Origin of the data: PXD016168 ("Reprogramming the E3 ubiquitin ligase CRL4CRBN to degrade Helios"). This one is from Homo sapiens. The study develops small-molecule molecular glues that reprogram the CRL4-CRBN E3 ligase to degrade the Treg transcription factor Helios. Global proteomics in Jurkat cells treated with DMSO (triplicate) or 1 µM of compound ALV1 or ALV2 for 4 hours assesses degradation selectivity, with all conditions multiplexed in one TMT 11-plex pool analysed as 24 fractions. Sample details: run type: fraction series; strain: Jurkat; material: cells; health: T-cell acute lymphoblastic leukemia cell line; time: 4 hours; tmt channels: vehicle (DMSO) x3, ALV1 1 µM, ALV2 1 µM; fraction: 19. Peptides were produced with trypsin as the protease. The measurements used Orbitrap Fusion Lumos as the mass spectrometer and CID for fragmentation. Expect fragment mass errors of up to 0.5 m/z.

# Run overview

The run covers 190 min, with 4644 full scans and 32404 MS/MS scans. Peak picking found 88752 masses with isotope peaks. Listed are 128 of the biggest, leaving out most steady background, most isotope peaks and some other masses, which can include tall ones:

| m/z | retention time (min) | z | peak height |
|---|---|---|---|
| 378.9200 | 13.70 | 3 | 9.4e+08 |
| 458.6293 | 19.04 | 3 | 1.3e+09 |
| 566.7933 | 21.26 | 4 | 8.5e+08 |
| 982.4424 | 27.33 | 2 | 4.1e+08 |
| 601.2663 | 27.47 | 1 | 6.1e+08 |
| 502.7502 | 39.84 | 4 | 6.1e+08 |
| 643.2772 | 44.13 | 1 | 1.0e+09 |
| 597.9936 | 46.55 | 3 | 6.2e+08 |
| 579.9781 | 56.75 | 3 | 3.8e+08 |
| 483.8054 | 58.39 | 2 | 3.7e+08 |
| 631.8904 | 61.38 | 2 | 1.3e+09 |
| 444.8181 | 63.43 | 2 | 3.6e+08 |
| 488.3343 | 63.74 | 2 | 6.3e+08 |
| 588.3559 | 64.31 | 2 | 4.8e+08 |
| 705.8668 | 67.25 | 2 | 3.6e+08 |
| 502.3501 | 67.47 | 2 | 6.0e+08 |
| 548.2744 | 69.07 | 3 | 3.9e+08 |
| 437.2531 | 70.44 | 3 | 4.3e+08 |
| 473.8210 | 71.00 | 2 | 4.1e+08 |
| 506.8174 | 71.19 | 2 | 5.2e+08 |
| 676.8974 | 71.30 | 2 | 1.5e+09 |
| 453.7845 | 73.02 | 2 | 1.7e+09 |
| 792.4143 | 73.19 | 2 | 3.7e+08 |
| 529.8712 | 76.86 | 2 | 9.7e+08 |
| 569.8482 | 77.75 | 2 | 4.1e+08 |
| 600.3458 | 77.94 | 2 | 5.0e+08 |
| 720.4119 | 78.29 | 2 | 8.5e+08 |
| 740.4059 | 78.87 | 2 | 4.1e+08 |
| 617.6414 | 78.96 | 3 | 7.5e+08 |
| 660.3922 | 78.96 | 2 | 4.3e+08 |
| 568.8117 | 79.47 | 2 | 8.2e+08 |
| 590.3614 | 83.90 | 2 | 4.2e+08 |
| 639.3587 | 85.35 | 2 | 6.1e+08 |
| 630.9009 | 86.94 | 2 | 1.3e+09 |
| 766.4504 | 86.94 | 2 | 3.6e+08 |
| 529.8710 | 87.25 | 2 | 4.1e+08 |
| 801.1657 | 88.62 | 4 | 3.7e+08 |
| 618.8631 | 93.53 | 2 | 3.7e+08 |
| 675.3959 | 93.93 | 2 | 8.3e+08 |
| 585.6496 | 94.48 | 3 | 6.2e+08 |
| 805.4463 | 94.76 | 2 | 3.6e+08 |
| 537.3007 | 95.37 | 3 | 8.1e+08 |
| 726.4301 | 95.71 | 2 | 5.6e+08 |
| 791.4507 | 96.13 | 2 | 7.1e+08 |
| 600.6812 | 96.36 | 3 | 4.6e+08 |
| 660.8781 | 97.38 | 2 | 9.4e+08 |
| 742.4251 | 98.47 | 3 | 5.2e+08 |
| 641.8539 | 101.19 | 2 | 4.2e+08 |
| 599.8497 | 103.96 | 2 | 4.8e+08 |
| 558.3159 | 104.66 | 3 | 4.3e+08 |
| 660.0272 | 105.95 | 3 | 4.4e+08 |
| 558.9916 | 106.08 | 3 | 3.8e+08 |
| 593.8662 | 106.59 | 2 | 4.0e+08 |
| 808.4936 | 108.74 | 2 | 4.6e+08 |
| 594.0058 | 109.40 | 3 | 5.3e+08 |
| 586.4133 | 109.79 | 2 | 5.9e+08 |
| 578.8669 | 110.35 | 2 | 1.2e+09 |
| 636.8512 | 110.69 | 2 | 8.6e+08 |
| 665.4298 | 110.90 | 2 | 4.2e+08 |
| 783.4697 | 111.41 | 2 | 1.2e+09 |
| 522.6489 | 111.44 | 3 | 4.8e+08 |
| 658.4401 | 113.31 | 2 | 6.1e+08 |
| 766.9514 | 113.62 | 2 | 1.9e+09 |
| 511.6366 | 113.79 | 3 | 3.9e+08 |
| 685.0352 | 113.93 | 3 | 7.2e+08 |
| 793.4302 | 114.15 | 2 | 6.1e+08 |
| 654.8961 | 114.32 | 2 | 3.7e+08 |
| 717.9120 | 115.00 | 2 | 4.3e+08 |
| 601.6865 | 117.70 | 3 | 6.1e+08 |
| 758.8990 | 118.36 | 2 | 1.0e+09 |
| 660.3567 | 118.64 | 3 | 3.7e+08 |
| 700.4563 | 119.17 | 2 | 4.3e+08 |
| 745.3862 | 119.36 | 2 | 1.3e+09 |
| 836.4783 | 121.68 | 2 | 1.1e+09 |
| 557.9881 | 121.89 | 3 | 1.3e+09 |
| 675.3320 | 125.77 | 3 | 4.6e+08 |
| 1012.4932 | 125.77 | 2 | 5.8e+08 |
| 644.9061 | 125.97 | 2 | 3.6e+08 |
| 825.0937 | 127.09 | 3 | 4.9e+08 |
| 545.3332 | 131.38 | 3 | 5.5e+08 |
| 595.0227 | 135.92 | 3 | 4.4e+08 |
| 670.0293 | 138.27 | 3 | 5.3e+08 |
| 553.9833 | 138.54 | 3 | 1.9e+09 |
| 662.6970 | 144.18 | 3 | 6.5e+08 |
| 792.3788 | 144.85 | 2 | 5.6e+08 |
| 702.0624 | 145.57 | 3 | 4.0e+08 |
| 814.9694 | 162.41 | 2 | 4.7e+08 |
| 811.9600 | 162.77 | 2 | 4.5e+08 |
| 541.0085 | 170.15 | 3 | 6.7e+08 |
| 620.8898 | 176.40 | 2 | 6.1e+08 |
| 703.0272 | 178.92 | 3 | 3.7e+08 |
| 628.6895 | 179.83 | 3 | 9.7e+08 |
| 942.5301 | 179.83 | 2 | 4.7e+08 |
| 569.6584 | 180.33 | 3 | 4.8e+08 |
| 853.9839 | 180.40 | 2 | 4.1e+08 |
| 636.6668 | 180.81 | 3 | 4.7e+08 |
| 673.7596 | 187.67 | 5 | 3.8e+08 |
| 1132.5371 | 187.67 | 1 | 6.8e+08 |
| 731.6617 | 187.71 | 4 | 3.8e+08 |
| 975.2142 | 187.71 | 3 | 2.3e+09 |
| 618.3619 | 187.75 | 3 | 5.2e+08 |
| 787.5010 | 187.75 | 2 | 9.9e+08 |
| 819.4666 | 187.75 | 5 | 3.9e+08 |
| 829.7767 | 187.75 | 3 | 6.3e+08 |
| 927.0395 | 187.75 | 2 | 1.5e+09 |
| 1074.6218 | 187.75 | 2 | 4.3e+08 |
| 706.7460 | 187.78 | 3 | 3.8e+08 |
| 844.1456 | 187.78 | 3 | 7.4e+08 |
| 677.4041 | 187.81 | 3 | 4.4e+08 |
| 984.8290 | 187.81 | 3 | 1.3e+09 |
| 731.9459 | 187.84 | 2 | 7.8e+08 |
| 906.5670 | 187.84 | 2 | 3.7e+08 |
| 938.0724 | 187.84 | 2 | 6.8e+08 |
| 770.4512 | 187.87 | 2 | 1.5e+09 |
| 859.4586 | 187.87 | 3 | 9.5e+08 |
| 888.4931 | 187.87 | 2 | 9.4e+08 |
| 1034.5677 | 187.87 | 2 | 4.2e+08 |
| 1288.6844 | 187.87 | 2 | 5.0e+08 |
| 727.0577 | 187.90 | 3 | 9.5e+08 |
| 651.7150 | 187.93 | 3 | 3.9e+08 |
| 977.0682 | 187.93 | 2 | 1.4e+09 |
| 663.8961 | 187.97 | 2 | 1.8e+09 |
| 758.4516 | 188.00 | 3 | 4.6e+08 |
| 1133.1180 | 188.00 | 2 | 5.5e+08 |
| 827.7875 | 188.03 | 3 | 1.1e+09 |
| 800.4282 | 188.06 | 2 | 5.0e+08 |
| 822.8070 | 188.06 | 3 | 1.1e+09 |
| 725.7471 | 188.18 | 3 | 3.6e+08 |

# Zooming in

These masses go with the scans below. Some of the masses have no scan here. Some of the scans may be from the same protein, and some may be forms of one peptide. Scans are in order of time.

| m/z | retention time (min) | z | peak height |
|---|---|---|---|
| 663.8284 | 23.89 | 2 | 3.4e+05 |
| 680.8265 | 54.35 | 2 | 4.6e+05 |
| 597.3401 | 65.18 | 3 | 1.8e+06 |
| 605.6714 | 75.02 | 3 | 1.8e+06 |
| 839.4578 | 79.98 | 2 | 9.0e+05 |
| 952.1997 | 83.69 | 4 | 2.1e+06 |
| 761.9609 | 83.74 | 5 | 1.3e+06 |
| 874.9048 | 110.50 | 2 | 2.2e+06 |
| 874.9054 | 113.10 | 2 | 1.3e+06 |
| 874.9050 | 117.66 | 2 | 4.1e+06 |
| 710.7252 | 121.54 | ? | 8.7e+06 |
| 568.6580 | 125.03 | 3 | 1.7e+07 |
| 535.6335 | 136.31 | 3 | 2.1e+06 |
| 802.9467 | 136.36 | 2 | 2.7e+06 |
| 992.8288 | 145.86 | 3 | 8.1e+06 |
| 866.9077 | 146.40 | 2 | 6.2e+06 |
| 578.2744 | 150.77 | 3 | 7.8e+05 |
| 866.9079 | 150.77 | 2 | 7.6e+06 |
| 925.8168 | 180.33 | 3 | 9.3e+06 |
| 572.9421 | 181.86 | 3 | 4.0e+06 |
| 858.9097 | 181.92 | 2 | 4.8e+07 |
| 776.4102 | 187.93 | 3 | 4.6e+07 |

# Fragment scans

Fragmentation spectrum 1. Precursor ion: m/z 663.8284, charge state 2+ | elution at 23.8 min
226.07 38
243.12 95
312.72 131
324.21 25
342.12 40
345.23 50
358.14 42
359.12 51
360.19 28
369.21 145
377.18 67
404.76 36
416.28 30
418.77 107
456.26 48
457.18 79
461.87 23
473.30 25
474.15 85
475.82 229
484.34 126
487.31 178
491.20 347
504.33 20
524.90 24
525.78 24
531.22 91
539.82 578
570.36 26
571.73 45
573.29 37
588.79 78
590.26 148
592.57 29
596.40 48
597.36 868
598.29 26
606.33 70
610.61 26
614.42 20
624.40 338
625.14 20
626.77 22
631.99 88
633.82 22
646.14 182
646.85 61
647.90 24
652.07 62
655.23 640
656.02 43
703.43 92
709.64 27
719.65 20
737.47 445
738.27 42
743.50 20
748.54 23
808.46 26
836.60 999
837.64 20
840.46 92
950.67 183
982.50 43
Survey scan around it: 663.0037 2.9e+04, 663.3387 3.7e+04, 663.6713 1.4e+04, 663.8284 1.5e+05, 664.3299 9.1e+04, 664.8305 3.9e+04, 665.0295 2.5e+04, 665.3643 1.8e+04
Peptide: (tmt)-DAAHLVNQDD (0.99)
Source protein: Alanine--tRNA ligase, cytoplasmic (AARS1, P49588)
What each peak is: b1 345.23, y3-H2O 359.12, b5^2+ 369.21, y3 377.18, b2 416.28, b6^2+ 418.77, y8^2+ 456.26, y4-H2O 473.30, y4-NH3 474.15, b7^2+ 475.82, b3 487.31, y4 491.20, b8^2+ 539.82, y5-NH3 573.29, y5 590.26, a4 596.40, b9^2+ 597.36, b4-H2O 606.33, b4 624.40, p-H2O^2+ 655.23, y6 703.43, b5 737.47, b5 isotope 738.27, b6 836.60, b6 isotope 837.64, y7 840.46, b7 950.67, y9 982.50

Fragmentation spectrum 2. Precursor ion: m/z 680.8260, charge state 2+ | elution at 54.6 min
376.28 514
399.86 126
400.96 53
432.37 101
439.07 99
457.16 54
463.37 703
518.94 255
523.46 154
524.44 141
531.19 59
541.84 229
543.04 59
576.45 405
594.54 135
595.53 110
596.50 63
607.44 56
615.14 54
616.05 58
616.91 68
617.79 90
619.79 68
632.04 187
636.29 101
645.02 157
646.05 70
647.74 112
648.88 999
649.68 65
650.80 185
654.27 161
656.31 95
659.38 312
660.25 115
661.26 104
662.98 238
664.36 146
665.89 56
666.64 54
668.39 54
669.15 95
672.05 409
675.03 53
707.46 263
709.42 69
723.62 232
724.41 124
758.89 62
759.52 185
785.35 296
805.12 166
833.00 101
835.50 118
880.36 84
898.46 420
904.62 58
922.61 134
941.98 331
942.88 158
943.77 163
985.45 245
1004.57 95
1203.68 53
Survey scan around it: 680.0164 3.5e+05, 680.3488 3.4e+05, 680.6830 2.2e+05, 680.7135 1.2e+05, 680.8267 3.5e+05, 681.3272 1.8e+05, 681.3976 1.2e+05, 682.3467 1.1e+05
Peptide: DYC(cam)SQMLSK(tmt) (0.99)
Source protein: Selenocysteine insertion sequence-binding protein 2 (SECISBP2, Q96T21)
What each peak is: y1 376.28, b3 439.07, y2 463.37, y7^2+ 541.84, y3 576.45, b5-H2O 636.29, b5 654.27, p-H2O^2+ 672.05, y4 707.46, b6 785.35, y5 835.50, b7-H2O 880.36, b7 898.46, y6-H2O 904.62, y6 922.61, b8 985.45

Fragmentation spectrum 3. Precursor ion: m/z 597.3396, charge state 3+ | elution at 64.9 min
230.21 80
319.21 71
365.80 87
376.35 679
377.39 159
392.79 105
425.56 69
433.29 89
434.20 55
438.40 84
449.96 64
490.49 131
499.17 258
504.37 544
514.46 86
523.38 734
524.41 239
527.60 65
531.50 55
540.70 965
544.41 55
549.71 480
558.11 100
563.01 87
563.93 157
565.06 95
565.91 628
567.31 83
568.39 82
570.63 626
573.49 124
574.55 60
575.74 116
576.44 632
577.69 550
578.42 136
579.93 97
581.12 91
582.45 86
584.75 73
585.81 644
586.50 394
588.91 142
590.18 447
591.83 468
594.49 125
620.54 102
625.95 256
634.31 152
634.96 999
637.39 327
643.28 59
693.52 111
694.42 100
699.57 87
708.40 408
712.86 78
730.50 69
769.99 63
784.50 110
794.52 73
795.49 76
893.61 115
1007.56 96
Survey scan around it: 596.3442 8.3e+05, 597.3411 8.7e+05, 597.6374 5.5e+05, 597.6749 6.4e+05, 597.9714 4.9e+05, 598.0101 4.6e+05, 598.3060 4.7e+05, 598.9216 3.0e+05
Peptide: (tmt)-HPLTGGGM(ox)TVAFK(tmt) (0.99)
Source protein: Squalene monooxygenase (SQLE, Q14534)
What each peak is: y1 376.35, y1 isotope 377.39, b7^2+ 425.56, b8^2+ 499.17, y2 523.38, y2 isotope 524.41, b9^2+ 549.71, y3-H2O 576.44, y3 594.49, b11^2+ 634.31, y4 693.52, y12^2+ 712.86, y5 794.52

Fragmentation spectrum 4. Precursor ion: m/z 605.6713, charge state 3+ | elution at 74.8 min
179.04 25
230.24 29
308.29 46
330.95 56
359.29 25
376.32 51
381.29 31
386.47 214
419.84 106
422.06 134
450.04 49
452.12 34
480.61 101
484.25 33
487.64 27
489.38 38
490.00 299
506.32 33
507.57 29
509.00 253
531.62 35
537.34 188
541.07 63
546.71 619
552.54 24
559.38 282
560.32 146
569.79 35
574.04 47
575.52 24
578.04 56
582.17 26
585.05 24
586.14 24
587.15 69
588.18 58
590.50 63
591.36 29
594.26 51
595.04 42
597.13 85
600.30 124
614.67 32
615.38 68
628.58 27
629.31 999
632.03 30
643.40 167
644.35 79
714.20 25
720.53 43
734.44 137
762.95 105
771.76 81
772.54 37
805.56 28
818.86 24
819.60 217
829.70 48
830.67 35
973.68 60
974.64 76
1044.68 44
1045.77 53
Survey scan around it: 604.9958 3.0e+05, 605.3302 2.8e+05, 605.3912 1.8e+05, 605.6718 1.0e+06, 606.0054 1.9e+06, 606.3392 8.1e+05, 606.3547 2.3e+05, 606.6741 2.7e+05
Peptide: (tmt)-EFHQAGK(tmt)PIGLC(cam) (0.99)
Source protein: Glutamine amidotransferase-like class 1 domain-containing protein 3, mitochondrial (GATD3, P0DPI2)
What each peak is: y1 179.04, b1 359.29, b4^2+ 386.47, b7^3+ 419.84, b5^2+ 422.06, b9^3+ 490.00, b2 506.32, b10^3+ 509.00, b11^3+ 546.71, y5 559.38, y9^2+ 587.15, a3 615.38, b7^2+ 629.31, b3 643.40, b3 isotope 644.35, y7 973.68, y8 1044.68

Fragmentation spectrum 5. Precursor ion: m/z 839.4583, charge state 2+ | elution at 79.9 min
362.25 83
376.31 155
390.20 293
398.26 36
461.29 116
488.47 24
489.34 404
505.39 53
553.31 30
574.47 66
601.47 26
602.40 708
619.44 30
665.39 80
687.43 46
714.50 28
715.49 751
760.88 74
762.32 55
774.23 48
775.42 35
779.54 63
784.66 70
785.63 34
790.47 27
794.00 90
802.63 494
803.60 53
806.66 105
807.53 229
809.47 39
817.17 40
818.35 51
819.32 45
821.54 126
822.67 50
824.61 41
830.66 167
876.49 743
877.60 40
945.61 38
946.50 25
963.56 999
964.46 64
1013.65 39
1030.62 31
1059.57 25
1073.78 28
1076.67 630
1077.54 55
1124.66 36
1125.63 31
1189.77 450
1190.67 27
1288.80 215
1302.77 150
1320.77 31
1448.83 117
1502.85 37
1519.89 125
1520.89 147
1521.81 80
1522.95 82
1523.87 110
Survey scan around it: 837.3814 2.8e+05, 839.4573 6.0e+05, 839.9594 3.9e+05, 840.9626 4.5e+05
Peptide: (tmt)-C(cam)VIISPNC(cam)EK(tmt) (0.99)
Source protein: Selenocysteine insertion sequence-binding protein 2 (SECISBP2, Q96T21) (or a close relative)
What each peak is: a1 362.25, y1 376.31, b1 390.20, a2 461.29, b2 489.34, y2 505.39, a3 574.47, b3 602.40, y3 665.39, a4 687.43, b4 715.49, y4 779.54, b5-H2O 784.66, b5-H2O isotope 785.63, b5 802.63, b5 isotope 803.60, p-H2O^2+ 830.66, y5 876.49, y5 isotope 877.60, y6-H2O 945.61, y6 963.56, y6 isotope 964.46, b7 1013.65, y7-NH3 1059.57, y7 1076.67, y7 isotope 1077.54, y8 1189.77, y8 isotope 1190.67, y9 1288.80, b9 1302.77

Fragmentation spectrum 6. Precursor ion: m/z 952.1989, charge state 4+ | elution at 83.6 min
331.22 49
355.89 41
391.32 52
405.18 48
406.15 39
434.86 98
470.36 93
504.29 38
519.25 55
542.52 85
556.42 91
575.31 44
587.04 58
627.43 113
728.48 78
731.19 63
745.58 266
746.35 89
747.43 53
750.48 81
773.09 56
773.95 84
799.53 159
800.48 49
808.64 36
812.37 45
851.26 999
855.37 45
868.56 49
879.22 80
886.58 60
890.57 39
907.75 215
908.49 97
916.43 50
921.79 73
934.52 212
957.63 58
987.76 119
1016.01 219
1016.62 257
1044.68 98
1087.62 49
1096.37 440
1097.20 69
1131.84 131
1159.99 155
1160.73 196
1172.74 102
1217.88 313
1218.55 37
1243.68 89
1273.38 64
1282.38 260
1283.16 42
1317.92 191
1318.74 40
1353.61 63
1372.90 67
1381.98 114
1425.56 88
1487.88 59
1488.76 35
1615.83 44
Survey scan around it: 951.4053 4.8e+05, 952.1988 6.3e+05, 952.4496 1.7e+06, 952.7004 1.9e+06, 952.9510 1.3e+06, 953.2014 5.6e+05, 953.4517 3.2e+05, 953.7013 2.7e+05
Peptide: (tmt)-TPGAATASASGAAEDGAC(cam)GC(cam)LPNPGTFEEC(cam)HRK(tmt) (0.99)
Source protein: Mitochondrial import receptor subunit TOM40 homolog (TOMM40, O96008)
What each peak is: b1 331.22, b4 556.42, b5 627.43, b6 728.48, y10^2+ 745.58, b16^2+ 773.09, y18^3+ 773.95, b7 799.53, b7 isotope 800.48, b17^2+ 808.64, y12^2+ 851.26, b8-H2O 868.56, b8 886.58, y13^2+ 907.75, b9 957.63, y14^2+ 987.76, y15^2+ 1016.01, b10 or b21-H2O^2+ 1044.68, y6 1087.62, y16^2+ 1096.37, y17^2+ 1131.84, y18^2+ 1159.99, b12 1172.74, y19^2+ 1217.88, b13 1243.68, y20^2+ 1282.38, y21^2+ 1317.92, y23^2+ 1381.98, y24^2+ 1425.56, b15 1487.88, b15 isotope 1488.76, b17 1615.83

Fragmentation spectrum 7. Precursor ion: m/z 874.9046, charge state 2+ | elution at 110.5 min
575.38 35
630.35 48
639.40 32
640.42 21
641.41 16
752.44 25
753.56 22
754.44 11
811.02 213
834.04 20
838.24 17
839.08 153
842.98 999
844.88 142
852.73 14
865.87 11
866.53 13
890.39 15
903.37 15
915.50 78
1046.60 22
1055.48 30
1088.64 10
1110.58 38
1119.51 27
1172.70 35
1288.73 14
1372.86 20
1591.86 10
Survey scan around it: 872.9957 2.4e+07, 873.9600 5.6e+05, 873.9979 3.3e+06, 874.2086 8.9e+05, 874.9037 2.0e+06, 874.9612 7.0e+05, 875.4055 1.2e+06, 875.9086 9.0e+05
Peptide: (tmt)-M(ox)FDM(ox)GFEPQVMR (0.90)
Source protein: Probable ATP-dependent RNA helicase DDX46 (DDX46, Q7L014)
What each peak is: y5 630.35, b3 639.40, y9 1110.58, b7 1119.51

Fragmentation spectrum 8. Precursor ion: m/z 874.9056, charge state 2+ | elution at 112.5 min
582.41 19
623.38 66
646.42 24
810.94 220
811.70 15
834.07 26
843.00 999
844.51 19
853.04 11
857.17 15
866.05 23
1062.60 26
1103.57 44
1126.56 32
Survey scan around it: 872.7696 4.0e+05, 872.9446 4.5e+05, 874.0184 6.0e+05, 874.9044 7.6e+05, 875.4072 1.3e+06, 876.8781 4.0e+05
Peptide: (tmt)-MFDM(ox)GFEPQVM(ox)R (0.60)
Source protein: Probable ATP-dependent RNA helicase DDX46 (DDX46, Q7L014), if the peptide is right
What each peak is: b3 623.38, y5 646.42, p-H2O^2+ 866.05, b7 1103.57, y9 1126.56

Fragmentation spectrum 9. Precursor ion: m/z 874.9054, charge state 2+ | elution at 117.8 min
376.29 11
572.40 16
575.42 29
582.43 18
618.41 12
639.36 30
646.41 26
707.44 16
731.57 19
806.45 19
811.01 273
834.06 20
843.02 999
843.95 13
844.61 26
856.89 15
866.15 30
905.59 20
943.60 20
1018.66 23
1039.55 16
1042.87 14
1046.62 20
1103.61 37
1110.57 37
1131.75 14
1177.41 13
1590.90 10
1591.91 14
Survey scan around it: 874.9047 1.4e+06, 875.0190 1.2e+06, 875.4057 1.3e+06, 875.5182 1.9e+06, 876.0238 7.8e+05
Peptide: (tmt)-M(ox)FDMGFEPQVM(ox)R (0.60)
Source protein: Probable ATP-dependent RNA helicase DDX46 (DDX46, Q7L014), if the peptide is right
What each peak is: b3 639.36, y5 646.41, p-H2O^2+ 866.15, y7-NH3 905.59, b7 1103.61, y9 1110.57

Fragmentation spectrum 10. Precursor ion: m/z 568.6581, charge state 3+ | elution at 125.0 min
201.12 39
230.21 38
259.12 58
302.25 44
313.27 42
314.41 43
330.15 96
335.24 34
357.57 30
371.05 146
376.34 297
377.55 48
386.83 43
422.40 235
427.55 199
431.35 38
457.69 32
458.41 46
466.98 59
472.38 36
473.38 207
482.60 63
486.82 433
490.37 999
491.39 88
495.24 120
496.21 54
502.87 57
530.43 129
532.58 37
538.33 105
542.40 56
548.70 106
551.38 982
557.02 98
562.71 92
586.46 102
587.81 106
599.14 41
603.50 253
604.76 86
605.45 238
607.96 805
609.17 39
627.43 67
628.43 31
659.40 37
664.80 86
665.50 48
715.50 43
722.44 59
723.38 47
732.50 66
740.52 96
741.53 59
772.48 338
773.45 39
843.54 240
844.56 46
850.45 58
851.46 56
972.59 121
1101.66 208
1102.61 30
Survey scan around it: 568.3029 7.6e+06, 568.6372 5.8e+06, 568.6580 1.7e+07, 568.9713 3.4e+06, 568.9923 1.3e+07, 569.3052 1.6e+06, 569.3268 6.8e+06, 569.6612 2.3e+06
Peptide: (tmt)-LNDSIAEELNK(tmt) (0.99)
Source protein: DNA-directed RNA polymerase III subunit RPC8 (POLR3H, Q9Y535)
What each peak is: y3^2+ 302.25, y1 376.34, b5^2+ 386.83, b6^2+ or y5-H2O^2+ 422.40, y5^2+ 431.35, y6^2+ 466.98, y2-H2O 472.38, y2-NH3 473.38, b7^2+ 486.82, y2 490.37, y2 isotope 491.39, b8-H2O^2+ 542.40, b8^2+ 551.38, p-H2O^3+ 562.71, y3-NH3 586.46, y3 603.50, b9^2+ 607.96, b4 659.40, b10^2+ 664.80, y4-NH3 715.50, y4 732.50, b5 772.48, b5 isotope 773.45, b6 843.54, b7 972.59, b8 1101.66, b8 isotope 1102.61

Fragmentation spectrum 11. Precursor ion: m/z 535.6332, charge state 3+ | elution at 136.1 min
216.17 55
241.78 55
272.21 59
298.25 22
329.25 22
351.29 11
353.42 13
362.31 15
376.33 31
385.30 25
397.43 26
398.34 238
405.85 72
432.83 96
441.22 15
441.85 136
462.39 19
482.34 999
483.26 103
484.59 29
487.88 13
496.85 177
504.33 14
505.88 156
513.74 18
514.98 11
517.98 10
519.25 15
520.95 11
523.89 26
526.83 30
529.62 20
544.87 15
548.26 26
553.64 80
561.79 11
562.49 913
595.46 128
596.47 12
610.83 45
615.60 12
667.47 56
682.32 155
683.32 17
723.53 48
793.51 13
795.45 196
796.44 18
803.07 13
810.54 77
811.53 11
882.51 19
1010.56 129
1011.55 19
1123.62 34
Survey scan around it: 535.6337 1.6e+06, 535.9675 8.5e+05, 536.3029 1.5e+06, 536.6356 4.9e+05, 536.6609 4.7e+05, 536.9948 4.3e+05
Peptide: (tmt)-SDSYISQLPLPR (0.99)
Source protein: Ankyrin repeat and SOCS box protein 3 (ASB3, Q9Y575)
What each peak is: y4^2+ 241.78, y2 272.21, y5^2+ 298.25, y3 385.30, b5^2+ 398.34, y7^2+ 405.85, b6-H2O^2+ 432.83, b6^2+ 441.85, y4 482.34, y4 isotope 483.26, b7-H2O^2+ 496.85, b7^2+ 505.88, b8-H2O^2+ 553.64, b8^2+ 562.49, y5 595.46, y5 isotope 596.47, b9^2+ 610.83, b10^2+ 667.47, b4 682.32, b4 isotope 683.32, y6 723.53, b5 795.45, b5 isotope 796.44, y7 810.54, y7 isotope 811.53, b6 882.51, b7 1010.56, b7 isotope 1011.55, b8 1123.62

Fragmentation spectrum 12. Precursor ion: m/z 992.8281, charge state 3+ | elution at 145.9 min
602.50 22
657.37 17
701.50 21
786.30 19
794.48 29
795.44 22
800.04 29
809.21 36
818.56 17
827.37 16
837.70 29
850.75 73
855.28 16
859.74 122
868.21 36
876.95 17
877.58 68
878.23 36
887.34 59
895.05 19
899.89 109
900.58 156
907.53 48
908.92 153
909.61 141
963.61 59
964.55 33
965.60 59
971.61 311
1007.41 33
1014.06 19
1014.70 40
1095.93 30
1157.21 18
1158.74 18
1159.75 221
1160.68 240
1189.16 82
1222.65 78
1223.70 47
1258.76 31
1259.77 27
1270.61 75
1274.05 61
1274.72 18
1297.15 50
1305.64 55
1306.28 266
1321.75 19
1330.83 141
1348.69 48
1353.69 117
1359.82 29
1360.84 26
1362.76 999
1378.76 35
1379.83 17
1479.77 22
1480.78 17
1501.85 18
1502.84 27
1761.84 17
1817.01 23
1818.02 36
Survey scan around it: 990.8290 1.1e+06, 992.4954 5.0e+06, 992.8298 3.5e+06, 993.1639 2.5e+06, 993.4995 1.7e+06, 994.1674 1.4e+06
Peptide: unknown

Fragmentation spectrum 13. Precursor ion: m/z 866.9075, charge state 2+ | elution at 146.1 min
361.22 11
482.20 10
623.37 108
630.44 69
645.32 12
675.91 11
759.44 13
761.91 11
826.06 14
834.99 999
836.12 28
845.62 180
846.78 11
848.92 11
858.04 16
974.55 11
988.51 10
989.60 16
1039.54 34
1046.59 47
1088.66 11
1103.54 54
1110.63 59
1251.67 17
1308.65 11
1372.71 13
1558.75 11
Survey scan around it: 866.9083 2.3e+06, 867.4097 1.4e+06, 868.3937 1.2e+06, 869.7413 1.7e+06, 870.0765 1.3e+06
Compared with scan 7, the neutral mass is about 15.99 Da lighter. Recurring here: that scan's y5 and y9. Shifted by that mass: scan 7's b3 to 623.37, b7 to 1103.54.
Peptide: (tmt)-MFDM(ox)GFEPQVMR (0.99)
Source protein: Probable ATP-dependent RNA helicase DDX46 (DDX46, Q7L014)
What each peak is: b3 623.37, y5 630.44, b6 974.55, b7 1103.54, y9 1110.63, b11 1558.75

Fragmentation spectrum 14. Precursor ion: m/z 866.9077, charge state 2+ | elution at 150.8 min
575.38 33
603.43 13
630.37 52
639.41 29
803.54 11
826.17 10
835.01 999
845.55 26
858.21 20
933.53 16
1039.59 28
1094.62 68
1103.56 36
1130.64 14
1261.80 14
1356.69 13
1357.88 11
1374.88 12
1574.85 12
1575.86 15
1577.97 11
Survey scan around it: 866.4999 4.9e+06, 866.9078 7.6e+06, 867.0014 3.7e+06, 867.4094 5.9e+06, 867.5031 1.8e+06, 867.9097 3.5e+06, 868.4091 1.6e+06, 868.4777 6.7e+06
Relative to scan 7, this peptide measures about 15.99 Da lighter. Shared peaks include that scan's b3 and y5. Shifted by that mass: that scan's b7 to 1103.56, y9 to 1094.62.
Peptide: (tmt)-M(ox)FDMGFEPQVMR (0.90)
Source protein: Probable ATP-dependent RNA helicase DDX46 (DDX46, Q7L014)
What each peak is: y5 630.37, b3 639.41, p-H2O^2+ 858.21, y9 1094.62, b7 1103.56

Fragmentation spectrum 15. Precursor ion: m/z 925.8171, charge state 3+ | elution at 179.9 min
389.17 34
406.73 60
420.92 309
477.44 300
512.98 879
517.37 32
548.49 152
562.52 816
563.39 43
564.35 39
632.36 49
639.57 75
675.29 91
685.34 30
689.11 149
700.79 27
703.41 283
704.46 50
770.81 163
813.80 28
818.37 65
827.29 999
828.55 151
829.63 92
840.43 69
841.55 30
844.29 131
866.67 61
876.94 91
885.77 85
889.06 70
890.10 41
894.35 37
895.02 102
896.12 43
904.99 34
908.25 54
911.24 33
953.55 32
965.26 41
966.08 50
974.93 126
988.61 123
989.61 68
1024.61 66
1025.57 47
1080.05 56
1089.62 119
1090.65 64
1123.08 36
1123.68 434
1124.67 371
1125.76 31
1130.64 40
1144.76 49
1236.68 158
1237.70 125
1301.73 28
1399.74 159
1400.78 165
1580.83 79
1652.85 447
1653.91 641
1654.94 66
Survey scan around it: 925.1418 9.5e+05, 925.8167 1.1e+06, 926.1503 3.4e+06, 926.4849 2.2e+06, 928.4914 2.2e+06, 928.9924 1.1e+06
Peptide: (tmt)-EEGSAHLAVPGVYFTC(cam)PLTGATLR (0.99)
Source protein: UBX domain-containing protein 6 (UBXN6, Q9BZV1)
What each peak is: y3 389.17, b6^2+ 420.92, b7^2+ 477.44, b8^2+ 512.98, b9^2+ 562.52, b4 632.36, b11^2+ 639.57, b5-H2O 685.34, b12^2+ 689.11, b5 703.41, b5 isotope 704.46, b13^2+ 770.81, y15^2+ 827.29, y8 828.55, y8 isotope 829.63, b6 840.43, b6 isotope 841.55, b14^2+ 844.29, y16^2+ 876.94, b15-H2O^2+ 885.77, b7 953.55, b16^2+ 974.93, y9 988.61, y9 isotope 989.61, b8 1024.61, b8 isotope 1025.57, y10 1089.62, y10 isotope 1090.65, b9 1123.68, b9 isotope 1124.67, y22^2+ 1144.76, y11 1236.68, y11 isotope 1237.70, y12 1399.74, y12 isotope 1400.78, y15 1652.85

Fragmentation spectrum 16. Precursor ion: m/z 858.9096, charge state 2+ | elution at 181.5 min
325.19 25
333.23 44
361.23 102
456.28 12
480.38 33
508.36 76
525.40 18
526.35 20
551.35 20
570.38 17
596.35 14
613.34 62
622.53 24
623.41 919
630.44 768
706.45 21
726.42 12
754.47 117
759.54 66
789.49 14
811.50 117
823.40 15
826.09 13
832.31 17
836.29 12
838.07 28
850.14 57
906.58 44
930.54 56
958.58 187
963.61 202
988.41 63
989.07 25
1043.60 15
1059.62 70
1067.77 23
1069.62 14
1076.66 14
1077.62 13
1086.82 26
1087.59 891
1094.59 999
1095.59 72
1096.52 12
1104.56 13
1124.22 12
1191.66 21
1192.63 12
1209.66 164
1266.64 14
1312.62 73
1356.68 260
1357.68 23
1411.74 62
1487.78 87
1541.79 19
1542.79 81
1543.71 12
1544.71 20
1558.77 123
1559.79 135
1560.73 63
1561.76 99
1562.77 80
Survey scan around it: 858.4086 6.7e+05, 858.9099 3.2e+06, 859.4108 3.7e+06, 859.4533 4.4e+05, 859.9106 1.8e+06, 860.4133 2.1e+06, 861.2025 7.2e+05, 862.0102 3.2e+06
Relative to scan 13, this peptide measures about 16.00 Da lighter. Recurring here: scan 13's b3 and y5. Moved by the same mass: that scan's b6 to 958.58, b7 to 1087.59, b11 to 1542.79, y9 to 1094.59.
Peptide: (tmt)-MFDMGFEPQVMR (0.99)
Source protein: Probable ATP-dependent RNA helicase DDX46 (DDX46, Q7L014)
What each peak is: a1 333.23, b1 361.23, a2 480.38, b2 508.36, y5-NH3 613.34, b3 623.41, y5 630.44, b4 754.47, y6 759.54, b5 811.50, p-H2O^2+ 850.14, y7 906.58, a6 930.54, b6 958.58, y8 963.61, a7 1059.62, b7 1087.59, y9 1094.59, y9 isotope 1095.59, y10-H2O 1191.66, y10 1209.66, b9 1312.62, y11 1356.68, y11 isotope 1357.68, b10 1411.74, b11 1542.79, b11 isotope 1543.71

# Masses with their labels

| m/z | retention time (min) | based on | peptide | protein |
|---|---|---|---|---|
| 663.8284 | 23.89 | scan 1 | (tmt)-DAAHLVNQDD | AARS1 |
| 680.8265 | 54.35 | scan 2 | DYC(cam)SQMLSK(tmt) | SECISBP2 |
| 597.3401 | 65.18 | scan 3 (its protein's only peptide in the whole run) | (tmt)-HPLTGGGM(ox)TVAFK(tmt) | SQLE (rests on one peptide) |
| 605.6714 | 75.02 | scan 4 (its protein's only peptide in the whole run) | (tmt)-EFHQAGK(tmt)PIGLC(cam) | GATD3 (rests on one peptide) |
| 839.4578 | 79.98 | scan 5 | (tmt)-C(cam)VIISPNC(cam)EK(tmt) | SECISBP2 (or a close relative) |
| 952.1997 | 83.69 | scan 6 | (tmt)-TPGAATASASGAAEDGAC(cam)GC(cam)LPNPGTFEEC(cam)HRK(tmt) | TOMM40 |
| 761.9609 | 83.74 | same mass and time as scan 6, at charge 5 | (tmt)-TPGAATASASGAAEDGAC(cam)GC(cam)LPNPGTFEEC(cam)HRK(tmt) | TOMM40 |
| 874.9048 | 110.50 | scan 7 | (tmt)-M(ox)FDM(ox)GFEPQVMR | DDX46 |
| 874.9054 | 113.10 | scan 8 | (tmt)-MFDM(ox)GFEPQVM(ox)R (uncertain) | DDX46, if the peptide is right |
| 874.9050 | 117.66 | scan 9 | (tmt)-M(ox)FDMGFEPQVM(ox)R (uncertain) | DDX46, if the peptide is right |
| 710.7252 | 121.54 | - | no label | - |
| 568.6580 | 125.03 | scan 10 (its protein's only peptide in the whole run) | (tmt)-LNDSIAEELNK(tmt) | POLR3H (rests on one peptide) |
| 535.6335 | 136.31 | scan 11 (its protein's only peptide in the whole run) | (tmt)-SDSYISQLPLPR | ASB3 (rests on one peptide) |
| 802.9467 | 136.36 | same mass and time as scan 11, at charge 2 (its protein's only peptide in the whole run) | (tmt)-SDSYISQLPLPR | ASB3 (rests on one peptide) |
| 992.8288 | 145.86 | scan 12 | no label | - |
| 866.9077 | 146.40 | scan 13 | (tmt)-MFDM(ox)GFEPQVMR | DDX46 |
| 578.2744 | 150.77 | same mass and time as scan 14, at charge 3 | (tmt)-M(ox)FDMGFEPQVMR | DDX46 |
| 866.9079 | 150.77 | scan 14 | (tmt)-M(ox)FDMGFEPQVMR | DDX46 |
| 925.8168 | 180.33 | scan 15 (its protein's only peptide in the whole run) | (tmt)-EEGSAHLAVPGVYFTC(cam)PLTGATLR | UBXN6 (rests on one peptide) |
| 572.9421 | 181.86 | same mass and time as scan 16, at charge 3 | (tmt)-MFDMGFEPQVMR | DDX46 |
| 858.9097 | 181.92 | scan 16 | (tmt)-MFDMGFEPQVMR | DDX46 |
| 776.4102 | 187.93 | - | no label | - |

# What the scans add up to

- Scans 2 and 5: 2 peptides of Selenocysteine insertion sequence-binding protein 2 (SECISBP2, Q96T21). These scans cover residues 631-639 and 691-700 of its 854 residues. 1 of the peptides could also come from a close relative.